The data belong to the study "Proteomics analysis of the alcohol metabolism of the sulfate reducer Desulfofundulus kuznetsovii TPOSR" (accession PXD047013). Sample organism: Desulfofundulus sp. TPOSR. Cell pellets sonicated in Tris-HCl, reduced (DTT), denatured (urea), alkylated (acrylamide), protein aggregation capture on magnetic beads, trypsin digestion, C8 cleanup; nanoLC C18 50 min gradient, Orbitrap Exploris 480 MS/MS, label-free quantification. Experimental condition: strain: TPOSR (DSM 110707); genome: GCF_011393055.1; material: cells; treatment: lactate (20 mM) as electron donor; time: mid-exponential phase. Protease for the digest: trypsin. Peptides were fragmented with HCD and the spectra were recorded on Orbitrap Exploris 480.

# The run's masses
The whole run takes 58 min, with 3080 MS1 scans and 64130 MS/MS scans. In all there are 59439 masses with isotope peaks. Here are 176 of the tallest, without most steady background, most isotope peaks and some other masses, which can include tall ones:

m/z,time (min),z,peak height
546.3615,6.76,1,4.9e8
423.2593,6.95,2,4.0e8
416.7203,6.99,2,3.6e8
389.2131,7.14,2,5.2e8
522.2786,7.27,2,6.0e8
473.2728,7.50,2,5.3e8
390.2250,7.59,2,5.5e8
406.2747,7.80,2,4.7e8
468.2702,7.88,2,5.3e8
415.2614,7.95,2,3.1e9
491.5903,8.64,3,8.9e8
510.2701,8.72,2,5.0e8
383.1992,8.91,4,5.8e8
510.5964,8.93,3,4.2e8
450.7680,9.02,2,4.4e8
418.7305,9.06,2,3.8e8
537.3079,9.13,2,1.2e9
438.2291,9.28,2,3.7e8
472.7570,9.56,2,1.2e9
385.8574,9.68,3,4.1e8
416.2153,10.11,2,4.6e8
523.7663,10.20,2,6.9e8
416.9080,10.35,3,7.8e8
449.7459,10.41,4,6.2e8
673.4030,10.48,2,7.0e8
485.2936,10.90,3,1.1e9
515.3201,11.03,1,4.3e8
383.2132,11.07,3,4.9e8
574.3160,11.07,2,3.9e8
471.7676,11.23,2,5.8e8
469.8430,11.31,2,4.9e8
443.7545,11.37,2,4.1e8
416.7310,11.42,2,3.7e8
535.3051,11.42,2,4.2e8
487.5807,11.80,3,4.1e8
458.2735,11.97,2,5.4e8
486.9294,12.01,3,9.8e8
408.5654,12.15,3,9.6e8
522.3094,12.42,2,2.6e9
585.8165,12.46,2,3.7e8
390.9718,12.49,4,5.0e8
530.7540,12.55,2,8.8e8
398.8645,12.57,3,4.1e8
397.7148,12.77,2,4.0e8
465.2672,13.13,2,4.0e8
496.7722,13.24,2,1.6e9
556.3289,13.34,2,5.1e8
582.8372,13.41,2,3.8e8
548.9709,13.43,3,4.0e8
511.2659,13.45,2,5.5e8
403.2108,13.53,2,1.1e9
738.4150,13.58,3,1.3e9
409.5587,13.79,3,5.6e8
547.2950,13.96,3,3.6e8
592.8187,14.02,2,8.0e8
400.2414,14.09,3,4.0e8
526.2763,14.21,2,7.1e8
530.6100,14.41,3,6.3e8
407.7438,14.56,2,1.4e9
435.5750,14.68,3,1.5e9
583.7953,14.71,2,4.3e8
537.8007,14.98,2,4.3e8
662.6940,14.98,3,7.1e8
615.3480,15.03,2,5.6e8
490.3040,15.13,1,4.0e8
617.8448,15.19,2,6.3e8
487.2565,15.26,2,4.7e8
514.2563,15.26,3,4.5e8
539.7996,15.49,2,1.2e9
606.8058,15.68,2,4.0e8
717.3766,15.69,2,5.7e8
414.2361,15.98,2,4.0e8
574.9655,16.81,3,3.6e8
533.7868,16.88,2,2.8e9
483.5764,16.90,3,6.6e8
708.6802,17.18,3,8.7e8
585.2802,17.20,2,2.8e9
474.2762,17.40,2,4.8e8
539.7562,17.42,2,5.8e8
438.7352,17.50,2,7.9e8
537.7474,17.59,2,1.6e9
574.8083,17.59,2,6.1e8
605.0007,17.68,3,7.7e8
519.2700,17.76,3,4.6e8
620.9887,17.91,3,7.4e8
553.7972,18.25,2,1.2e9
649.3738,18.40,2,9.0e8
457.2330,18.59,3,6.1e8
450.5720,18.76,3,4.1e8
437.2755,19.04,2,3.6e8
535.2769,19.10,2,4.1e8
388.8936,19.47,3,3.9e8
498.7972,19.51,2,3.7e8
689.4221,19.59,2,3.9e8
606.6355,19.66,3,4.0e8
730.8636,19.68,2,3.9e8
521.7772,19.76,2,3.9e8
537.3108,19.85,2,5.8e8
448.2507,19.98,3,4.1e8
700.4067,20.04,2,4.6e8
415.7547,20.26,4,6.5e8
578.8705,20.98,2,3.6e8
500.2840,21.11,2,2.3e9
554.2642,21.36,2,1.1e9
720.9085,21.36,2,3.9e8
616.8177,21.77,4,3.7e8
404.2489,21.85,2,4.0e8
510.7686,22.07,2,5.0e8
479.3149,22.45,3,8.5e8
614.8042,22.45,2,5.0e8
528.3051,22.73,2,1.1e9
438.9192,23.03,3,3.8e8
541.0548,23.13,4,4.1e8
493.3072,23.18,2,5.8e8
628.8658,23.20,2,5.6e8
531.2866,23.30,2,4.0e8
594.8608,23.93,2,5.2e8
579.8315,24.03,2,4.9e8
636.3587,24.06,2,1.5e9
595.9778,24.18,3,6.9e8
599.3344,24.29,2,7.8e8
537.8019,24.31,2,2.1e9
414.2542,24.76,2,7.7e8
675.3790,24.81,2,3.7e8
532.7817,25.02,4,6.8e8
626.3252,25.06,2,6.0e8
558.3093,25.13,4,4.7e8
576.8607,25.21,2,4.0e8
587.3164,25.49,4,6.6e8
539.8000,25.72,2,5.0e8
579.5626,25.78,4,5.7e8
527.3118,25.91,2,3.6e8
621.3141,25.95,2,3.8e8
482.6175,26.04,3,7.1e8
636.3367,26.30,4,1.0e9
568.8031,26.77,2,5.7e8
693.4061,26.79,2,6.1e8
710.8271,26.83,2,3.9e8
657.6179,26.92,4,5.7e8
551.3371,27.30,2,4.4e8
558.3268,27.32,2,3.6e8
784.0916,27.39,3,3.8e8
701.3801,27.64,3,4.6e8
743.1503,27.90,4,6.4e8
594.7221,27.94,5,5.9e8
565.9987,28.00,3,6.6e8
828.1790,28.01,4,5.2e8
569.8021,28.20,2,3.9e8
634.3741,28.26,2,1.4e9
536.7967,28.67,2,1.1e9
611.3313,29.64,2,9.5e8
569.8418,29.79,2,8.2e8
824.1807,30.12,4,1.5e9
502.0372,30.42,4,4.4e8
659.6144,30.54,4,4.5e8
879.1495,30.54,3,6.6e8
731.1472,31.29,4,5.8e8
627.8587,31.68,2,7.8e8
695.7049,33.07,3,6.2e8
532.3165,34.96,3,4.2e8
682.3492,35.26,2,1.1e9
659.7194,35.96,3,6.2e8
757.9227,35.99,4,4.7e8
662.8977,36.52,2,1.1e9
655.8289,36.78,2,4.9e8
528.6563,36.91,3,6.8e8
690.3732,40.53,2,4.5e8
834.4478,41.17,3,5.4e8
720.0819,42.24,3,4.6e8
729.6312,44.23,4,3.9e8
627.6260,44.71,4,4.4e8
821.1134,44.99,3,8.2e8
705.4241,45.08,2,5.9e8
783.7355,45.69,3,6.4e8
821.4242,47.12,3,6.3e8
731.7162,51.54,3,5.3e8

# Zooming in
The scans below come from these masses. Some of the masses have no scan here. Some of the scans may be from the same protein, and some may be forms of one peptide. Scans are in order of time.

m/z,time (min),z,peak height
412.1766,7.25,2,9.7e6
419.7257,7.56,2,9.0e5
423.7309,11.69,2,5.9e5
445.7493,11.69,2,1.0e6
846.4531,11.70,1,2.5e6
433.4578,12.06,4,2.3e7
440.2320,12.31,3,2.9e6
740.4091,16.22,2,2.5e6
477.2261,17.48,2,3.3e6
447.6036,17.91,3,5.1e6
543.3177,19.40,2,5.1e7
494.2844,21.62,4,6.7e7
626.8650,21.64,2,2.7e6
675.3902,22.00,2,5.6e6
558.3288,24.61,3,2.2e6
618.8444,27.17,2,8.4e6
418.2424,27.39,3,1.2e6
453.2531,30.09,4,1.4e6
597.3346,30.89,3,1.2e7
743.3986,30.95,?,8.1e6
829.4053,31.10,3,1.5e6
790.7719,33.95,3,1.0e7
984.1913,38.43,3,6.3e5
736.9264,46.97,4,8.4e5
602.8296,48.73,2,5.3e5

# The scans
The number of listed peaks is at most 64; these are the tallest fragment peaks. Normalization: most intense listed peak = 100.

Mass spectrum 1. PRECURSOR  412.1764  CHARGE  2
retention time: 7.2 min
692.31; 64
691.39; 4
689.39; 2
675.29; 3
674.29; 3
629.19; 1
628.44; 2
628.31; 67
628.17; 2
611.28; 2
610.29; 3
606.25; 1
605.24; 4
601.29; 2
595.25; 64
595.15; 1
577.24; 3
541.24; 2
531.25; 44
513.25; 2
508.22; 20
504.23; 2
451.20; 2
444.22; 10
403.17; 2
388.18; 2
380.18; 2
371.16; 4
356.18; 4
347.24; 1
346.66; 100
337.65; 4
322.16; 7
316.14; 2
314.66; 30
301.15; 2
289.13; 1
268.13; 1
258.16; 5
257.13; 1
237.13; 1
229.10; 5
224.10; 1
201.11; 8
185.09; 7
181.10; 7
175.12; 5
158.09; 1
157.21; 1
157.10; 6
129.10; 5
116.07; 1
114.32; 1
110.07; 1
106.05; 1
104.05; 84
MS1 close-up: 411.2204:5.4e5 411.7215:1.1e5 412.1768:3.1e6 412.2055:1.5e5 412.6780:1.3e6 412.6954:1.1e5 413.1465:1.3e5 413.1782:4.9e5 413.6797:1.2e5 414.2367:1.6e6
Leading candidate: MPSGEM[+15.9949]R, very strong
Fragment annotation:
- y6++, 346.66
- imm(M), 104.05
- y6-CH4SO, 628.31
- y6, 692.31
- y5, 595.25
- y5-CH4SO, 531.25
- y6-CH4SO++, 314.66
- y4, 508.22
- y4-CH4SO, 444.22
- a2, 201.11
- int. PS, 185.09
- y2, 322.16
- int. PS-CO, 157.10
- y2-CH4SO, 258.16
- y1, 175.12
- b2, 229.10
- y6-H2O++, 337.65
- y5-H2O, 577.24
- y6-H2O, 674.29
- prec-CH4SO++, 380.18
- prec-H2O++, 403.17
- y3, 451.20
- b3, 316.14
- y1-NH3, 158.09

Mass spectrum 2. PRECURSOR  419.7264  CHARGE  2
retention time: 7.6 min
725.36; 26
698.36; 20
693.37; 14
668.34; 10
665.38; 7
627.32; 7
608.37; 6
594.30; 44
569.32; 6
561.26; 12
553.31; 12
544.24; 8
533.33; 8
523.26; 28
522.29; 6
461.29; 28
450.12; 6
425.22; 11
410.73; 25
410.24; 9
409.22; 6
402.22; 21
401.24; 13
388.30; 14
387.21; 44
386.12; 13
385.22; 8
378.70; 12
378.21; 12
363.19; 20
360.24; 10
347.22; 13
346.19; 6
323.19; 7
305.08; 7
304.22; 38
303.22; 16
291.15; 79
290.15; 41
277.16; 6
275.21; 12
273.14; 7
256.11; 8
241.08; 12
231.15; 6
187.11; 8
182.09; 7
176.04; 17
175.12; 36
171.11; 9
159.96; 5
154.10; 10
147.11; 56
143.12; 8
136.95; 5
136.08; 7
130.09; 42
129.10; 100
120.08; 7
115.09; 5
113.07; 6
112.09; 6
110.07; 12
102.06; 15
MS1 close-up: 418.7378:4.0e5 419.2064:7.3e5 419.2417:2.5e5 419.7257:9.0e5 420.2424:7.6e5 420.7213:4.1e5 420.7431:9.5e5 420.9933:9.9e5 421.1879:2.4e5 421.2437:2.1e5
Leading candidate: LGDKYSR, strong
Fragment annotation:
- y1, 175.12
- y6, 725.36
- y6++, 363.19
- y4, 553.31
- y3, 425.22
- y5, 668.34
- b2, 171.11
- a2, 143.12
- imm(Y), 136.08
- y4++, 277.16
- imm(R-NH3), 112.09

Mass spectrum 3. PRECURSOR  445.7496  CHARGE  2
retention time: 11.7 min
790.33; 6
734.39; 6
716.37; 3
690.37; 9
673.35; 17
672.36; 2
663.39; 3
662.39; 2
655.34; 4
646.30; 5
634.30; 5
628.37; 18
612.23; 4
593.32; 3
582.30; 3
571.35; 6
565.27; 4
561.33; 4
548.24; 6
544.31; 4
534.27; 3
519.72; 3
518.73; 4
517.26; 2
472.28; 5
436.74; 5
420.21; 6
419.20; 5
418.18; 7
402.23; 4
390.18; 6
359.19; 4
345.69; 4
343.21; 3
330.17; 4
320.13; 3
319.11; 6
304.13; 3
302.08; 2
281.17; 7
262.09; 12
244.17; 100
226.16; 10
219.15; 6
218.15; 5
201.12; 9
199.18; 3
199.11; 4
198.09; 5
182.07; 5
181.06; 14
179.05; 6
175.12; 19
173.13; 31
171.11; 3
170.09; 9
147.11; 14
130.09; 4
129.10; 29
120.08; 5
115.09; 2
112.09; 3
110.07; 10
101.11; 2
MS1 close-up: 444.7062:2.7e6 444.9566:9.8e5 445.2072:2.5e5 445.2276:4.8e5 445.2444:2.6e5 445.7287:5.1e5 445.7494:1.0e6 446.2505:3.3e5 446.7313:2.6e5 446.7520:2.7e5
Leading candidate: none found

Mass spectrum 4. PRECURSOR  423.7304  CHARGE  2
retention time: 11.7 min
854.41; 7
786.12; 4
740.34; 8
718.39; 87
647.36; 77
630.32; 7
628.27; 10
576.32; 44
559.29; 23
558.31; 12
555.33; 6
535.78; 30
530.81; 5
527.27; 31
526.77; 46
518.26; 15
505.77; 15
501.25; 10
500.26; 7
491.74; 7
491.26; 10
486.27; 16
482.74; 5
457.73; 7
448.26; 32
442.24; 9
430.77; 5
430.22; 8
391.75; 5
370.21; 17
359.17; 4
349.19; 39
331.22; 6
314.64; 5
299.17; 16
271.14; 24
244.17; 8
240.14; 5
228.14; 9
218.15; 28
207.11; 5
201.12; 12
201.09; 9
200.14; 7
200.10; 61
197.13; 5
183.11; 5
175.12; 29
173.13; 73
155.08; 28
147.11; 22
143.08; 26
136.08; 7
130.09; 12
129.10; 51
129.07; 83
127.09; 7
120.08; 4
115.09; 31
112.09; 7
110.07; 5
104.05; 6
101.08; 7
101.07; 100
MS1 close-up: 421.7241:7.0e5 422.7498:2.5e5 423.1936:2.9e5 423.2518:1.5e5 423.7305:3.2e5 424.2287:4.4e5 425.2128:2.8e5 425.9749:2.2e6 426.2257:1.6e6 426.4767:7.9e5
Leading candidate: GAAAQVMAK, very strong
Fragment annotation:
- a2, 101.07
- y7, 718.39
- b2, 129.07
- y6, 647.36
- b3, 200.10
- y1-H2O, 129.10
- y5, 576.32
- y3, 349.19
- y4, 448.26
- int. AA-CO, 115.09
- y2, 218.15
- int. AA, 143.08
- b4, 271.14
- y5-NH3, 559.29
- y1, 147.11
- int. AAQV, 370.21
- int. AQV, 299.17
- y2-NH3, 201.12
- y1-NH3, 130.09
- int. QV, 228.14
- int. AQVM, 430.22
- y2-H2O, 200.14
- imm(M), 104.05
- int. QVM, 359.17

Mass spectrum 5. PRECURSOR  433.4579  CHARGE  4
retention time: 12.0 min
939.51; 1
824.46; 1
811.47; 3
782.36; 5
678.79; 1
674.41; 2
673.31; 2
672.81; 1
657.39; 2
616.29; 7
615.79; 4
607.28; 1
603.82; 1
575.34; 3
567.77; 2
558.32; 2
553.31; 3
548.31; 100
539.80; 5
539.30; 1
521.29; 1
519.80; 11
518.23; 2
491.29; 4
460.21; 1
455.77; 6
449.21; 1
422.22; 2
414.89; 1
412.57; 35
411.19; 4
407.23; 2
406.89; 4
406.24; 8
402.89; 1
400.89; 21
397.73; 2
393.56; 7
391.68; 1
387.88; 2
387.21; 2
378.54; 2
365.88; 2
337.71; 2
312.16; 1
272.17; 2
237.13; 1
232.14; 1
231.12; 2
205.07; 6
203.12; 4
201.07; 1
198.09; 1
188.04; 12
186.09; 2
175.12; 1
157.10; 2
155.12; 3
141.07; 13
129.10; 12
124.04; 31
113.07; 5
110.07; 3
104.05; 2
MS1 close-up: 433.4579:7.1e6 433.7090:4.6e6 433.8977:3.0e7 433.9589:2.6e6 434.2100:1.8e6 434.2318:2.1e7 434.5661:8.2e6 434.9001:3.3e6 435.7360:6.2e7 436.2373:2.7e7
Leading candidate: GVVMNPVDHPH[+15.9949]GGGEGR, very weak; GVVMNPVDHP[+15.9949]HGGGEGR, very weak
Fragment annotation (best match):
- a2, 129.10
- y8, 782.36
- y12++, 615.79
- imm(H), 110.07
- b2, 157.10
- imm(M), 104.05
- b4, 387.21
- y8++, 391.68
- y12-NH3++, 607.28
- y2, 232.14
- y1, 175.12
- y9++, 460.21
- y13++, 672.81

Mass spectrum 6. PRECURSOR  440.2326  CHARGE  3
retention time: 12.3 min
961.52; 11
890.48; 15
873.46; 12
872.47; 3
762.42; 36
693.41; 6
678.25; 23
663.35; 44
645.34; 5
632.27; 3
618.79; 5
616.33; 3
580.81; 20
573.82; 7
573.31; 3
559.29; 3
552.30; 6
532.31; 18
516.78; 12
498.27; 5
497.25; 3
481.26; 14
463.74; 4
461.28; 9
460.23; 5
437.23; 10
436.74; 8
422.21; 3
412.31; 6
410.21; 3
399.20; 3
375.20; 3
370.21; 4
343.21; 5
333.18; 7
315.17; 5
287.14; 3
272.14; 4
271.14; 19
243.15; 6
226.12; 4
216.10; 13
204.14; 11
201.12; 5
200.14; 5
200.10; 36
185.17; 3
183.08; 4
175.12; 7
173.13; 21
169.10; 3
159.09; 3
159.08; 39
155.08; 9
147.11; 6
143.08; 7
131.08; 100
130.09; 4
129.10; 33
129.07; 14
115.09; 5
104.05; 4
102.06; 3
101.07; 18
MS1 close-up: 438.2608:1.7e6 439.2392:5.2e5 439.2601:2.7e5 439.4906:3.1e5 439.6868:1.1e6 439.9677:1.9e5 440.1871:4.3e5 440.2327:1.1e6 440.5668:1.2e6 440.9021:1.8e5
Leading candidate: SAGAAAQVMAKEGK, very strong
Fragment annotation:
- a2, 131.08
- y6, 663.35
- b2, 159.08
- int. AQ, 200.10
- y7, 762.42
- y1-H2O, 129.10
- y12++, 580.81
- int. AAQ, 271.14
- imm(Q), 101.07
- y5, 532.31
- y8, 890.48
- int. AG, 129.07
- y9++, 481.26
- b3, 216.10
- y8-NH3, 873.46
- y10++, 516.78
- y9, 961.52
- y2, 204.14
- y8-NH3++, 437.23
- y4, 461.28
- y8-H2O++, 436.74
- int. AA, 143.08
- y3, 333.18
- y1, 147.11
- y11++, 552.30
- int. AK, 200.14
- int. MAKE, 460.23
- y3-H2O, 315.17
- int. AA-CO, 115.09
- y6-H2O, 645.34
- int. AAQV, 370.21
- imm(M), 104.05
- y1-NH3, 130.09
- b4, 287.14
- y13++, 616.33
- imm(E), 102.06
- y8-H2O, 872.47

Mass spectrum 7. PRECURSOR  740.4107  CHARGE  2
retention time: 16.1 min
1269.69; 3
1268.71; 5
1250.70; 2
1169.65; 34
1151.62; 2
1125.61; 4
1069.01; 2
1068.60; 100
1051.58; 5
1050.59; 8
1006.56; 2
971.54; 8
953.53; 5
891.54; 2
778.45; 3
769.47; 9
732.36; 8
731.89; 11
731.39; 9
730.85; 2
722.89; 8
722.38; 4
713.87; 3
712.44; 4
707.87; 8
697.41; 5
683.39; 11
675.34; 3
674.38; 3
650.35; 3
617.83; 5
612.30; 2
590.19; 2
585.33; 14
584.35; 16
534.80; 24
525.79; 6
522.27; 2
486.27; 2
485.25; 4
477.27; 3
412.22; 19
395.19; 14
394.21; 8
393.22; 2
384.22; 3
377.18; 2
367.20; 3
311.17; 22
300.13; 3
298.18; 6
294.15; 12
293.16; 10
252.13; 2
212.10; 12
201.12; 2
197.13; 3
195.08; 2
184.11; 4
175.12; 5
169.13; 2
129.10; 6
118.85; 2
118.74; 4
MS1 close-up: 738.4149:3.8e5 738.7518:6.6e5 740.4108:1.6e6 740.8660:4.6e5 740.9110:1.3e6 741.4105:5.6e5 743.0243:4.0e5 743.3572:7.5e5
Leading candidate: NPVTPW[+15.9949]GKPALGAR, moderate
Fragment annotation:
- y10, 1068.60
- y11, 1169.65
- y10++, 534.80
- b3, 311.17
- b4, 412.22
- y6, 584.35
- b4-NH3, 395.19
- y11++, 585.33
- b2, 212.10
- b3-NH3, 294.15
- prec-NH3++, 731.89
- y13++, 683.39
- b3-H2O, 293.16
- y8, 769.47
- b4-H2O, 394.21
- y9, 971.54
- int. PVT, 298.18
- y12, 1268.71
- y1, 175.12
- y10-NH3, 1051.58
- a2, 184.11
- y13-H2O++, 674.38
- int. PV, 197.13
- int. PW[+15.9949], 300.13
- y9++, 486.27
- int. PV-CO, 169.13
- int. VT, 201.12
- b2-NH3, 195.08
- y12-H2O, 1250.70

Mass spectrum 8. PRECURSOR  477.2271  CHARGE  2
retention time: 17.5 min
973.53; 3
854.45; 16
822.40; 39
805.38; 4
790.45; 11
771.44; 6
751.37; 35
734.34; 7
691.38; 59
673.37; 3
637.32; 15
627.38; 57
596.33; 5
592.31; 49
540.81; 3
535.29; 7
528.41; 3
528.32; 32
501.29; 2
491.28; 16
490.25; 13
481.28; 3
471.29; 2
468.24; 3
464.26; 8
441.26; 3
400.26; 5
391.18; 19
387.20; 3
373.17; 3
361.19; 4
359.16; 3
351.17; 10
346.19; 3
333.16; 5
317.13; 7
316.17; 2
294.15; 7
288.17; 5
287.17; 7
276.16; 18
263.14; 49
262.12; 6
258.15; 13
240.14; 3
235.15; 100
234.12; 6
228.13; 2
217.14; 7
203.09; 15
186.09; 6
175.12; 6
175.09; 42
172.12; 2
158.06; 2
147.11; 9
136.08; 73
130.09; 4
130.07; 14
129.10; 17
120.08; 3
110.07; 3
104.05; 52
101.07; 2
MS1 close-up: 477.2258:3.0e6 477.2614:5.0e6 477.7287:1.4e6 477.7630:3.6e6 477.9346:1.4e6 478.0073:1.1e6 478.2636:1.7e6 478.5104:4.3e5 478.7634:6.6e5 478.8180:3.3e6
Leading candidate: MANFVDEK, very strong
Fragment annotation:
- imm(M), 104.05
- a2, 175.09
- y7, 822.40
- y6, 751.37
- y3, 391.18
- y2, 276.16
- y1-H2O, 129.10
- b2, 203.09
- y5, 637.32
- y4, 490.25
- y2-H2O, 258.15
- y1, 147.11
- b3, 317.13
- y6-NH3, 734.34
- int. ANF, 333.16
- y7-NH3, 805.38
- y1-NH3, 130.09
- int. NFV, 361.19
- imm(F), 120.08
- y3-H2O, 373.17
Apparently also in the isolation window: VYVGALGM[+15.9949]K, 2+, precursor 477.26. Ions: b2 263.14, y2 294.15, y3 351.17, y4 464.26, y5 535.29, y6 592.31, y7 691.38, y8 854.45

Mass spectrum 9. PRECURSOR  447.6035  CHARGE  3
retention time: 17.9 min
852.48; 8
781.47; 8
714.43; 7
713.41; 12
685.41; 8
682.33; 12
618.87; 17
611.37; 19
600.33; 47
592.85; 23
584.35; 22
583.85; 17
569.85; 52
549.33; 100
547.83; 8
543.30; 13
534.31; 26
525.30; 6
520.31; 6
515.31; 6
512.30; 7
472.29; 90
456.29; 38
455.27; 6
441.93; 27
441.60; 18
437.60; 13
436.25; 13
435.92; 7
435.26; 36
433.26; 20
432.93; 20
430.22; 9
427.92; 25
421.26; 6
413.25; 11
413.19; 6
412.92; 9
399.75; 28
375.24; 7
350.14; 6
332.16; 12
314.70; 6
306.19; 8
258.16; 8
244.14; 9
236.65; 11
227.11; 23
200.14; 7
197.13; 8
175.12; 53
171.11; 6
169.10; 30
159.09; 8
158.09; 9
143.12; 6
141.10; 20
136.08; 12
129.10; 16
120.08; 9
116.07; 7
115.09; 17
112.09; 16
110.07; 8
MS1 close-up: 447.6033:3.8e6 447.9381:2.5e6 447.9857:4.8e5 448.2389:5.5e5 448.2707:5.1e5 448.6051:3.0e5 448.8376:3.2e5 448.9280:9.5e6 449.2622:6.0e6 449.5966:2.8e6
Leading candidate: SRWLGIRPTVR, very strong
Fragment annotation:
- y9++, 549.33
- y4, 472.29
- y1, 175.12
- b5, 600.33
- y8++, 456.29
- b7++, 435.26
- y7++, 399.75
- prec-NH3+++, 441.93
- b9++, 534.31
- b2-NH3, 227.11
- b10++ isotope, 584.35
- y5-NH3, 611.37
- prec-H2O+++, 441.60
- b10++, 583.85
- y10-NH3++, 618.87
- imm(R-NH3), 112.09
- b4, 543.30
- b6, 713.41
- y4++, 236.65
- y1-NH3, 158.09
- b2, 244.14
- b3, 430.22
- imm(W), 159.09
- a6, 685.41
- y7-NH3, 781.47
- b7-NH3, 852.48
- y5-NH3++, 306.19
- y3, 375.24
- int. LG-CO, 143.12
- b3-NH3, 413.19
- y4-NH3, 455.27
- int. LG, 171.11
- y5++, 314.70
- a4, 515.31

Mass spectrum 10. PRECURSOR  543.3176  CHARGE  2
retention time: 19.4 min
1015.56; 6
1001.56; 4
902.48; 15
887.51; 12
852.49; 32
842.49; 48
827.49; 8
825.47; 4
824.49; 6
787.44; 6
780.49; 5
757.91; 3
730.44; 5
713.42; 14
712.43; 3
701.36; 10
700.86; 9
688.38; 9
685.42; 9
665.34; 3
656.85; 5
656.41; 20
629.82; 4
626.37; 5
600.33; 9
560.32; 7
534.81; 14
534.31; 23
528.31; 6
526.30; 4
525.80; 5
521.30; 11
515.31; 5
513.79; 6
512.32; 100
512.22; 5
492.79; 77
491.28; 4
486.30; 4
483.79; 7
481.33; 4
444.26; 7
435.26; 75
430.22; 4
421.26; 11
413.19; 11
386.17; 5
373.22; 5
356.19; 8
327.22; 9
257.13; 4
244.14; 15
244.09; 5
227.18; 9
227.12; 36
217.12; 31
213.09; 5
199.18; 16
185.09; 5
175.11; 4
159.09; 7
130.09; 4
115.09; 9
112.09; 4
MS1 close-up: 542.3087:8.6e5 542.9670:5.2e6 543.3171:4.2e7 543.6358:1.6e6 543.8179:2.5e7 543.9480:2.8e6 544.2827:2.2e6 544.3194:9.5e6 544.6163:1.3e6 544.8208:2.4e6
Against scan 9, this peptide measures about 255.17 Da lighter. The peaks in common include that scan's b2, b3, b5, b6 and b7++. Shifted by that mass: that scan's y4 to 217.12 (y2 here).
Leading candidate: SRWLGIRPT, very strong
Fragment annotation:
- b7++, 435.26
- y7, 842.49
- b2-NH3, 227.12
- b7-NH3, 852.49
- y2, 217.12
- prec-H2O++, 534.31
- y6, 656.41
- b2, 244.14
- b6, 713.42
- prec-NH3++, 534.81
- b3-NH3, 413.19
- int. GIR, 327.22
- b5, 600.33
- a6, 685.42
- y3-NH3, 356.19
- imm(W), 159.09
- b8++, 483.79
- y3, 373.22
- y4, 486.30
- y7-NH3, 825.47
- b3, 430.22
- y8-NH3++, 491.28
- imm(R-NH3), 112.09
- y5-NH3, 526.30

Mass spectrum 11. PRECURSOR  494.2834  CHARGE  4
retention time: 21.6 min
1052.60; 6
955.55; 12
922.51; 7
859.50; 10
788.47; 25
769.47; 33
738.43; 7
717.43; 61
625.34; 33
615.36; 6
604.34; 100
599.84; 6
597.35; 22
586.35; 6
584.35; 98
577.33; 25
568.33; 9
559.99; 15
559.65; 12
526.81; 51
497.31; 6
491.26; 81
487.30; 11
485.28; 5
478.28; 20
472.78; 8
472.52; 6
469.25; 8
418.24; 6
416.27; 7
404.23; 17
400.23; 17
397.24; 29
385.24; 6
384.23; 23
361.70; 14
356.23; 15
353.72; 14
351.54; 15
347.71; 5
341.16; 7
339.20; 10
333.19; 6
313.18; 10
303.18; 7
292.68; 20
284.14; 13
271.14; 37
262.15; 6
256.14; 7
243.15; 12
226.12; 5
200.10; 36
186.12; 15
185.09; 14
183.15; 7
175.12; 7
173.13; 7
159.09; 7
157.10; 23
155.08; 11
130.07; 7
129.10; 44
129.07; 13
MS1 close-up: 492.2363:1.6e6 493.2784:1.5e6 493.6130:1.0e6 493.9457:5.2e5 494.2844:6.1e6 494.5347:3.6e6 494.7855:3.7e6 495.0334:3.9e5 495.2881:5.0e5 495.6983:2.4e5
Leading candidate: SPIGRNPVTPWGKPALGAR, very strong
Fragment annotation:
- y6, 584.35
- y10++, 526.81
- b6, 625.34
- y8, 769.47
- y11++, 577.33
- a2, 157.10
- y17+++, 597.35
- y9++, 478.28
- y6++, 292.68
- y16+++ isotope, 559.99
- y10+++, 351.54
- b7++, 361.70
- b2, 185.09
- y16+++, 559.65
- y9, 955.55
- y5, 487.30
- int. PALG, 339.20
- y11-H2O++, 568.33
- y1, 175.12
- b9, 922.51
- imm(W), 159.09
- y3, 303.18
- y4, 416.27
- int. PWG, 341.16
- y10, 1052.60
- y18++++, 472.52
- y12+++, 418.24
- y8++, 385.24

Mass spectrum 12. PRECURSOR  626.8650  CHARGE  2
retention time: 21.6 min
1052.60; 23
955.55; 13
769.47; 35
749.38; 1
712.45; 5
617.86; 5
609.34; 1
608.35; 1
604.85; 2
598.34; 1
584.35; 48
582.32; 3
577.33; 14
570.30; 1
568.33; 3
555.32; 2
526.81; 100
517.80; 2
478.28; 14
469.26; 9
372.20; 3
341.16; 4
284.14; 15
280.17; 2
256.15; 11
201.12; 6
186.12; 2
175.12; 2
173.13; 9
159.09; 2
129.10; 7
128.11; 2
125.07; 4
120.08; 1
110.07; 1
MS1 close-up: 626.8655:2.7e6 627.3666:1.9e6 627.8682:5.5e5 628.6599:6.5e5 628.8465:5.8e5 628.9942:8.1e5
Compared with scan 11, the neutral mass is about 721.39 Da lighter. The two peak together, so the shorter may have broken off the longer in the ion source. Shared peaks include that scan's y1, y6, y8, y9, y9++, y10, y10++ and y11++. Shifted by that mass: that scan's b9 to 201.12 (b2 here).
Leading candidate: VTPWGKPALGAR, very strong
Fragment annotation:
- y10++, 526.81
- y6, 584.35
- y8, 769.47
- y10, 1052.60
- int. PW, 284.14
- y11++, 577.33
- y9++, 478.28
- y9, 955.55
- int. PW-CO, 256.15
- int. PWGK, 469.26
- a2, 173.13
- b2, 201.12
- y7, 712.45
- prec-H2O++, 617.86
- int. PWG, 341.16
- y11-H2O++, 568.33
- int. WGK, 372.20
- y1, 175.12
- imm(W), 159.09
- int. GK, 186.12
- b3-H2O, 280.17

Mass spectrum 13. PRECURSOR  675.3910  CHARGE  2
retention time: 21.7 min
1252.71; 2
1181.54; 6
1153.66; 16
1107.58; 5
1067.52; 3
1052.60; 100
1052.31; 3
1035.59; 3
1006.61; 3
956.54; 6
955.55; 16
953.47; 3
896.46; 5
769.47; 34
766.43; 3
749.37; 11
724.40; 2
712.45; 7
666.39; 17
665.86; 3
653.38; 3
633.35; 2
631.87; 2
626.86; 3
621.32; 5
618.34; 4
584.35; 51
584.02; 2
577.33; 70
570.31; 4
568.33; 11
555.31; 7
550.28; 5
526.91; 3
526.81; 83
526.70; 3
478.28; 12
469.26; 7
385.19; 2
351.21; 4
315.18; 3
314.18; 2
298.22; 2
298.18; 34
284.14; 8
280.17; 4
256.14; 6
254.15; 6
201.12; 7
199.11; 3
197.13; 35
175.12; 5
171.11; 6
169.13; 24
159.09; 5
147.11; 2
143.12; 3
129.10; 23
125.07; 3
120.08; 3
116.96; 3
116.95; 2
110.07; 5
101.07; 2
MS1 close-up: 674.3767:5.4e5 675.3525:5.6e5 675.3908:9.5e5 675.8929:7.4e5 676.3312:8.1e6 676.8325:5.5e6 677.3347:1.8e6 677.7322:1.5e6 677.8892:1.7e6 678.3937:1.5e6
Compared with scan 12, this peptide measures about 97.05 Da heavier. Recurring here: that scan's y6, y7, y8, y9, y9++, y10, y10++ and y11++. Moved by the same mass: that scan's b2 to 298.18 (b3 here).
Leading candidate: PVTPWGKPALGAR, very strong
Fragment annotation:
- y10, 1052.60
- y10++, 526.81
- y11++, 577.33
- y6, 584.35
- b2, 197.13
- b3, 298.18
- y8, 769.47
- a2, 169.13
- prec-H2O++, 666.39
- y11, 1153.66
- y9, 955.55
- y9++, 478.28
- y11-H2O++, 568.33
- int. PW, 284.14
- int. PWGK, 469.26
- y7, 712.45
- int. VT, 201.12
- int. PW-CO, 256.14
- int. LG, 171.11
- imm(W), 159.09
- y1, 175.12
- b3-H2O, 280.17
- int. LG-CO, 143.12
- y12++, 626.86
- int. TP, 199.11
- b7, 766.43
- int. TPW, 385.19

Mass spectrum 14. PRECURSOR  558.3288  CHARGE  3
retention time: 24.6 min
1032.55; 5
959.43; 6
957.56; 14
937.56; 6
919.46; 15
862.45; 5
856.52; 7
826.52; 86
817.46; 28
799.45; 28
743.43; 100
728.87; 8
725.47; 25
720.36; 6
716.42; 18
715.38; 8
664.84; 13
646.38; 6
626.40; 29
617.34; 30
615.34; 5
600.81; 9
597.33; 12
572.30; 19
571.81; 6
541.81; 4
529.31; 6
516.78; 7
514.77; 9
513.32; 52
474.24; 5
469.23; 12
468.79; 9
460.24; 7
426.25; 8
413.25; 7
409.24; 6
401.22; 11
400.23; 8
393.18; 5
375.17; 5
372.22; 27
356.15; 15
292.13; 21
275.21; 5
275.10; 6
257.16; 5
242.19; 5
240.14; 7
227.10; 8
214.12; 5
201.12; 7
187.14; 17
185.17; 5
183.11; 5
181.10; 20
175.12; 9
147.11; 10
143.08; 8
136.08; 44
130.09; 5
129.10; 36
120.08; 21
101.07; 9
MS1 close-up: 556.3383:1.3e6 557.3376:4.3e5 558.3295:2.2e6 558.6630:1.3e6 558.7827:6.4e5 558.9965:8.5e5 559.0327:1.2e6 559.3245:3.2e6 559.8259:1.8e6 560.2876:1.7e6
Leading candidate: KTPVTILGDGVPVYGR picked at isotope +1, very weak
Fragment annotation:
- imm(Y), 136.08
- y9, 919.46
- y1, 175.12
- y9++, 460.24
- y10++, 516.78
- y8, 862.45
- y10, 1032.55

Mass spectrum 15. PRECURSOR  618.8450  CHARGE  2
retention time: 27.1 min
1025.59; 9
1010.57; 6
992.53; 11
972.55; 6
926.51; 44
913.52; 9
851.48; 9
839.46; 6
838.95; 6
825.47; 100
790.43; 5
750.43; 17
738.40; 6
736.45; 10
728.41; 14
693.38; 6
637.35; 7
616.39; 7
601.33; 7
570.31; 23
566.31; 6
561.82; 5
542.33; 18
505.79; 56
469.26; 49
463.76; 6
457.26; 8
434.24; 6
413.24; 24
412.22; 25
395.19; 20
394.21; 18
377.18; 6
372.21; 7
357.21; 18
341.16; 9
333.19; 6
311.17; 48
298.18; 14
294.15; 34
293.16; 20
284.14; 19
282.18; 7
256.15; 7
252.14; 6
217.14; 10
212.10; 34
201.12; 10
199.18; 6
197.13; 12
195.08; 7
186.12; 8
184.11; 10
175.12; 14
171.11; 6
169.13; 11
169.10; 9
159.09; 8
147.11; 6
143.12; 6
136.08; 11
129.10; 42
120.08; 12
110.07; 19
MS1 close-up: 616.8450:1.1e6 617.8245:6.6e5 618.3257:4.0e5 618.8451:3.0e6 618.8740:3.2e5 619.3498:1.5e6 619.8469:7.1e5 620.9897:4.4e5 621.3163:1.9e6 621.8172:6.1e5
Leading candidate: NPVTPWGKPALG, very strong
Fragment annotation:
- y8, 825.47
- int. PWGK, 469.26
- b3, 311.17
- y9, 926.51
- b3-NH3, 294.15
- b2, 212.10
- b4, 412.22
- y8++, 413.24
- b4-NH3, 395.19
- b3-H2O, 293.16
- int. PW, 284.14
- y4, 357.21
- y6, 542.33
- b4-H2O, 394.21
- int. PVT, 298.18
- y7, 728.41
- int. PV, 197.13
- int. PV-CO, 169.13
- int. VT, 201.12
- a2, 184.11
- int. PWG, 341.16
- y10, 1025.59
- int. PA, 169.10
- imm(W), 159.09
- int. GK, 186.12
- int. PWGKPA, 637.35
- int. PW-CO, 256.15
- int. PAL, 282.18
- b2-NH3, 195.08
- int. WGK, 372.21
- int. PWGKP, 566.31
- y9++, 463.76
- y2-H2O, 171.11
- y11++, 561.82

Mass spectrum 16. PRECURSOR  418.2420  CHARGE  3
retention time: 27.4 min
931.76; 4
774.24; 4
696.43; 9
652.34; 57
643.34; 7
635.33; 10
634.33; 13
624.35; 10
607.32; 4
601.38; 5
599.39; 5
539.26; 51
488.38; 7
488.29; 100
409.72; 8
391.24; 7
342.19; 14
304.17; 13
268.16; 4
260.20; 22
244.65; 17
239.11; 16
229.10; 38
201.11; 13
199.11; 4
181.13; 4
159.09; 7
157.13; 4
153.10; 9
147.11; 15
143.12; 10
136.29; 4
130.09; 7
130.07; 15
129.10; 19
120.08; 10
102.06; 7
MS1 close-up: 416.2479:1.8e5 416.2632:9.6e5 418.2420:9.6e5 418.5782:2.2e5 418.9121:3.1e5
Leading candidate: THSVNLLPMIK, very strong
Fragment annotation:
- y4, 488.29
- b6, 652.34
- b5, 539.26
- int. PM, 229.10
- y2, 260.20
- y1-H2O, 129.10
- y4++, 244.65
- b2, 239.11
- y1, 147.11
- int. LPM, 342.19
- int. PM-CO, 201.11
- b6-H2O, 634.33
- a6, 624.35
- y1-NH3, 130.09
- y3, 391.24
- y5, 601.38

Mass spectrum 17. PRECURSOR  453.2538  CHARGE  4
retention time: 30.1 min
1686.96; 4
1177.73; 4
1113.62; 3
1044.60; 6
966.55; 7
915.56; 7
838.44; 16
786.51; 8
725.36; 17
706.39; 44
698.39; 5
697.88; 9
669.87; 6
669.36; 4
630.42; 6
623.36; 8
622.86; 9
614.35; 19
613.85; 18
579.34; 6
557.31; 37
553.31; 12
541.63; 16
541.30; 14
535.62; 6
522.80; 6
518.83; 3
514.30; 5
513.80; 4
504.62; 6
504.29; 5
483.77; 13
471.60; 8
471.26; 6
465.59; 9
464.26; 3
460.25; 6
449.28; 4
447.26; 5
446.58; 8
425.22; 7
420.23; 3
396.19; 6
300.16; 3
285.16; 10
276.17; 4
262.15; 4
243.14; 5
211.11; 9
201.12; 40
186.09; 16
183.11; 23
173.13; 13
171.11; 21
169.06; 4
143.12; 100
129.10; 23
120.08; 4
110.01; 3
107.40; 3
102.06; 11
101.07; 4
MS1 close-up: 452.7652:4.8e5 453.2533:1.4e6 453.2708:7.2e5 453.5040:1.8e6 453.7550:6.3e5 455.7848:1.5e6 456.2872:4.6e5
Relative to scan 2, this peptide measures about 971.55 Da heavier. The peaks in common include that scan's y3, y4 and y6.
Leading candidate: GIEVGQIFKLGDKYSR, very strong
Fragment annotation:
- a2, 143.12
- y12++, 706.39
- y9++, 557.31
- b2, 171.11
- y10++ isotope, 614.35
- y10++, 613.85
- y6, 725.36
- int. GQ, 186.09
- y7, 838.44
- y8++, 483.77
- y4, 553.31
- imm(E), 102.06
- int. VGQ, 285.16
- y12-NH3++, 697.88
- y12+++ isotope, 471.60
- y8, 966.55
- y3, 425.22
- y12+++, 471.26
- y11-NH3++ isotope, 669.87
- y13+++ isotope, 504.62
- y13+++, 504.29
- int. IE, 243.14
- y11-NH3++, 669.36
- int. FK, 276.17
- imm(Q), 101.07
- imm(F), 120.08
- y2, 262.15
- y9, 1113.62
- b3, 300.16

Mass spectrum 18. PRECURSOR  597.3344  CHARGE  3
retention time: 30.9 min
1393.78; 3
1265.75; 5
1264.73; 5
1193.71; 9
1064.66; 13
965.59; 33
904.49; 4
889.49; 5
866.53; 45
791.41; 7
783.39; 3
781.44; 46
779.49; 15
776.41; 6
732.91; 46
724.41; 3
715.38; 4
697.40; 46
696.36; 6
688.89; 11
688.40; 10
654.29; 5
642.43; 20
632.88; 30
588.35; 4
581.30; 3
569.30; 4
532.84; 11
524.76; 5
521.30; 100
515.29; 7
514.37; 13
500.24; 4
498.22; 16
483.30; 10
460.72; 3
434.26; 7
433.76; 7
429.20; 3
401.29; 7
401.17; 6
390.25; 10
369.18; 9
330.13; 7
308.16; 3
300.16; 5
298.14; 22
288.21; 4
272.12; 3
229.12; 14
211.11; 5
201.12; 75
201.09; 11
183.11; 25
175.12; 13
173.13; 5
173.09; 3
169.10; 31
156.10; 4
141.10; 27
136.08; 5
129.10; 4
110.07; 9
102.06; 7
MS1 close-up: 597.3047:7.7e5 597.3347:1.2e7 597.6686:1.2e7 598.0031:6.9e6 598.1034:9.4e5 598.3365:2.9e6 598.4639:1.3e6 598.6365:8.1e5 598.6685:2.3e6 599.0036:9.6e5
Leading candidate: EVPAEAEVVSHQLLLR, very strong
Fragment annotation:
- y14+++, 521.30
- a2, 201.12
- y12++, 697.40
- y14++, 781.44
- y13++, 732.91
- y7, 866.53
- y8, 965.59
- int. PA, 169.10
- y11++, 632.88
- int. PA-CO, 141.10
- int. PAE, 298.14
- y5, 642.43
- int. PAEAE, 498.22
- y6, 779.49
- b2, 229.12
- y9, 1064.66
- y1, 175.12
- y4, 514.37
- int. AE, 201.09
- y9++, 532.84
- y12-NH3++, 688.89
- y8++, 483.30
- y6++, 390.25
- y12-H2O++, 688.40
- y10, 1193.71
- int. PAEA, 369.18
- imm(H), 110.07
- y7++ isotope, 434.26
- y7++, 433.76
- int. EAE, 330.13
- a1, 102.06
- y3, 401.29
- int. AEAE, 401.17
- b2-H2O, 211.11
- y11 isotope, 1265.75
- int. AEV, 300.16
- y11, 1264.73
- y2, 288.21
- y10-H2O++, 588.35
- b3-H2O, 308.16
- int. AEA, 272.12
- int. AE-CO, 173.09
- y12, 1393.78
- y13-NH3++, 724.41
- int. EAEV, 429.20

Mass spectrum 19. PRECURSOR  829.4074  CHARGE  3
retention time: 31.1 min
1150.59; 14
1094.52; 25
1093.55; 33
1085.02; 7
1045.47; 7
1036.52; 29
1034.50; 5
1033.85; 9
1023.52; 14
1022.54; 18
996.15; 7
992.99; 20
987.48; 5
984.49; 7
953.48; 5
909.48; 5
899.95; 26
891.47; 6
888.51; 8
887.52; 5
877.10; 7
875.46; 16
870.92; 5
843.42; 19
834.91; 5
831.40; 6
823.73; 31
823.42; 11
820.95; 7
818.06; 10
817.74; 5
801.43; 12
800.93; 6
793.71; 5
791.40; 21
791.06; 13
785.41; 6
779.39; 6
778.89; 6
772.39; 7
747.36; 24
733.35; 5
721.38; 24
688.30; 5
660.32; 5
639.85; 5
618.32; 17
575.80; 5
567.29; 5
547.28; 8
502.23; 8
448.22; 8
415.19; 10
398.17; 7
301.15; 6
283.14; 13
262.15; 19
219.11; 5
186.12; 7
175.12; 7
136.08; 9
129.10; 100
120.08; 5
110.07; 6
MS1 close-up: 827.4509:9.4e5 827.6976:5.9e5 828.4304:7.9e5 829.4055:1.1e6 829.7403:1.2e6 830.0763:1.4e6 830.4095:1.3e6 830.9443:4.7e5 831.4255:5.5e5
Leading candidate: unidentified

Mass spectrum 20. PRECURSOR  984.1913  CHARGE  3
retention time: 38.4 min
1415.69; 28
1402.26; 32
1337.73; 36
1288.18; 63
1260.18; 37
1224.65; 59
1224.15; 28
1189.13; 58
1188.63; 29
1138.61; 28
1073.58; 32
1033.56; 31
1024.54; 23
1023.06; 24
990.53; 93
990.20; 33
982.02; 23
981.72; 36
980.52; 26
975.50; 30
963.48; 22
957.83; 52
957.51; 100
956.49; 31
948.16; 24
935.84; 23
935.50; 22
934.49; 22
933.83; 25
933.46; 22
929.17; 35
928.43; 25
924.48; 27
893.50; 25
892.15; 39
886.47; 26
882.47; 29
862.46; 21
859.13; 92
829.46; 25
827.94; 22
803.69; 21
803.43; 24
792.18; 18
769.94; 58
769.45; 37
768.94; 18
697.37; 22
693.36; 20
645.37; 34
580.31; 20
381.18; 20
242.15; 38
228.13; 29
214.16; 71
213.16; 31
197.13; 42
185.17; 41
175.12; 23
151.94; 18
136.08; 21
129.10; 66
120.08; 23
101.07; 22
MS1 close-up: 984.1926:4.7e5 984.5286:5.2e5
Leading candidate: unassigned

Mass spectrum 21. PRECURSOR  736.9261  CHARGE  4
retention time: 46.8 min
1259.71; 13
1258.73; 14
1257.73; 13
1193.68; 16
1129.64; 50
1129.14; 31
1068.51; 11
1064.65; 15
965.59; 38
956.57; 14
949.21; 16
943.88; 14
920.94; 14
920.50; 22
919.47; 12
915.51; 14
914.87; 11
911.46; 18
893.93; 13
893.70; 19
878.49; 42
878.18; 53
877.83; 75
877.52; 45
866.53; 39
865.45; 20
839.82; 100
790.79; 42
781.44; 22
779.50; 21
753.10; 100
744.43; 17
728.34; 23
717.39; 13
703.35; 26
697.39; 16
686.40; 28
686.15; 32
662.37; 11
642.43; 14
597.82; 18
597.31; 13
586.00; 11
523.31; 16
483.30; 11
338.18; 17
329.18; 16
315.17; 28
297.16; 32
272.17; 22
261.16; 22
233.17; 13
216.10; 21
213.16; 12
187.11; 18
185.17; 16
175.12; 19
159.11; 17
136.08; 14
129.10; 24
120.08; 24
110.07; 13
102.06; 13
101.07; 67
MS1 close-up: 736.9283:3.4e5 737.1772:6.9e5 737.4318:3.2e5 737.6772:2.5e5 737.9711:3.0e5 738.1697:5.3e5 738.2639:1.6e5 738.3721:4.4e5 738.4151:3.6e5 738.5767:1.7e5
Against scan 18, the neutral mass is about 1154.69 Da heavier. Shared peaks include scan 18's y5, y6, y7, y8, y8++, y9, y12++ and y14++.
Leading candidate: VSQLFLPTLREVPAEAEVVSHQLLLR, very strong
Fragment annotation:
- y20+++, 753.10
- y22+++, 839.82
- imm(Q), 101.07
- y20++ isotope, 1129.64
- y23+++, 877.52
- y21+++, 790.79
- y7, 866.53
- y8, 965.59
- b3-H2O, 297.16
- y20++, 1129.14
- b3, 315.17
- imm(F), 120.08
- y14++, 781.44
- int. LF, 261.16
- y6, 779.50
- int. SQ, 216.10
- y1, 175.12
- b2, 187.11
- a2, 159.11
- int. SQL, 329.18
- y12++, 697.39
- y25+++, 949.21
- y10, 1193.68
- y9, 1064.65
- y5, 642.43
- imm(E), 102.06
- int. LF-CO, 233.17
- imm(H), 110.07
- y8++, 483.30

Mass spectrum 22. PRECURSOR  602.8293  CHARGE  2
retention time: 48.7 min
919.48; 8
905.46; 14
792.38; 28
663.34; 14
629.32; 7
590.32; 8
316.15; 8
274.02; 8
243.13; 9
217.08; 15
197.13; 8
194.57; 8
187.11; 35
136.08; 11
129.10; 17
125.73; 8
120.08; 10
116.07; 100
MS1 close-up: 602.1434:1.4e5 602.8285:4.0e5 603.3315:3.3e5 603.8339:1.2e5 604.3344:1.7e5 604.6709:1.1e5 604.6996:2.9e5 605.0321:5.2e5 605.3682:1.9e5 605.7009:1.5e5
Leading candidate: TDVYALELLAP, very strong
Fragment annotation:
- y1, 116.07
- y2, 187.11
- b7, 792.38
- b2, 217.08
- b6, 663.34
- b8, 905.46
- imm(Y), 136.08
- int. LE, 243.13
- b3, 316.15

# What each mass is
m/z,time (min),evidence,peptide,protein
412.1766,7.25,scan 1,MPSGEM[+15.9949]R,rplB
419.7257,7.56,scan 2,LGDKYSR,proS
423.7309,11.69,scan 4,GAAAQVMAK,rplB
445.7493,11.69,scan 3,no label,-
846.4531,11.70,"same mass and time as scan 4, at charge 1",GAAAQVMAK,rplB
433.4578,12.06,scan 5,GVVMNPVDHPH[+15.9949]GGGEGR (only a guess),"rplB, if the peptide is right"
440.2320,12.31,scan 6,SAGAAAQVMAKEGK,rplB
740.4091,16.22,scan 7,NPVTPW[+15.9949]GKPALGAR (uncertain),"rplB, if the peptide is right"
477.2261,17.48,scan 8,MANFVDEK,"Endonuclease, Uma2 family (Restriction endonuclease fold) (A0A1M6GFH3)"
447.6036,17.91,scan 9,SRWLGIRPTVR,rplB
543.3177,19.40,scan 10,SRWLGIRPT,rplB
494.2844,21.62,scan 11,SPIGRNPVTPWGKPALGAR,rplB
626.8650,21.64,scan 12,VTPWGKPALGAR,rplB
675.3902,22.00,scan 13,PVTPWGKPALGAR,rplB
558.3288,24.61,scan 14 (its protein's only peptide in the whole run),KTPVTILGDGVPVYGR picked at isotope +1 (only a guess),"tsaB, if the peptide is right (rests on one peptide)"
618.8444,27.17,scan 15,NPVTPWGKPALG,rplB
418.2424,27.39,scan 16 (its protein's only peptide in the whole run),THSVNLLPMIK,tsaB (rests on one peptide)
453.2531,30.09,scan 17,GIEVGQIFKLGDKYSR,proS
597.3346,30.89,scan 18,EVPAEAEVVSHQLLLR,proS
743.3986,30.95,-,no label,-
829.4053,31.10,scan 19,no label,-
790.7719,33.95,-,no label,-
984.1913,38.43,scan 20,no label,-
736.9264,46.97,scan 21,VSQLFLPTLREVPAEAEVVSHQLLLR,proS
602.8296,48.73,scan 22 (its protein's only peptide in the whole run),TDVYALELLAP,Predicted amidohydrolase (A0A1M6IJ36) (rests on one peptide)

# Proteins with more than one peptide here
- Scans 1, 4, 6, 9, 10, 11, 12, 13 and 15: 9 peptides of Large ribosomal subunit protein uL2 (rplB, A0A1M6G831, Desulfofundulus thermosubterraneus). These scans cover residues 157-170, 176-182, 211-221 and 239-257 of its 274 residues. Scans 5 and 7 may belong here too.
- Scans 2, 17, 18 and 21: 4 peptides of Proline--tRNA ligase (proS, A0A1M6B4B7, Desulfofundulus thermosubterraneus). These scans cover residues 3-28 and 407-422 of its 571 residues.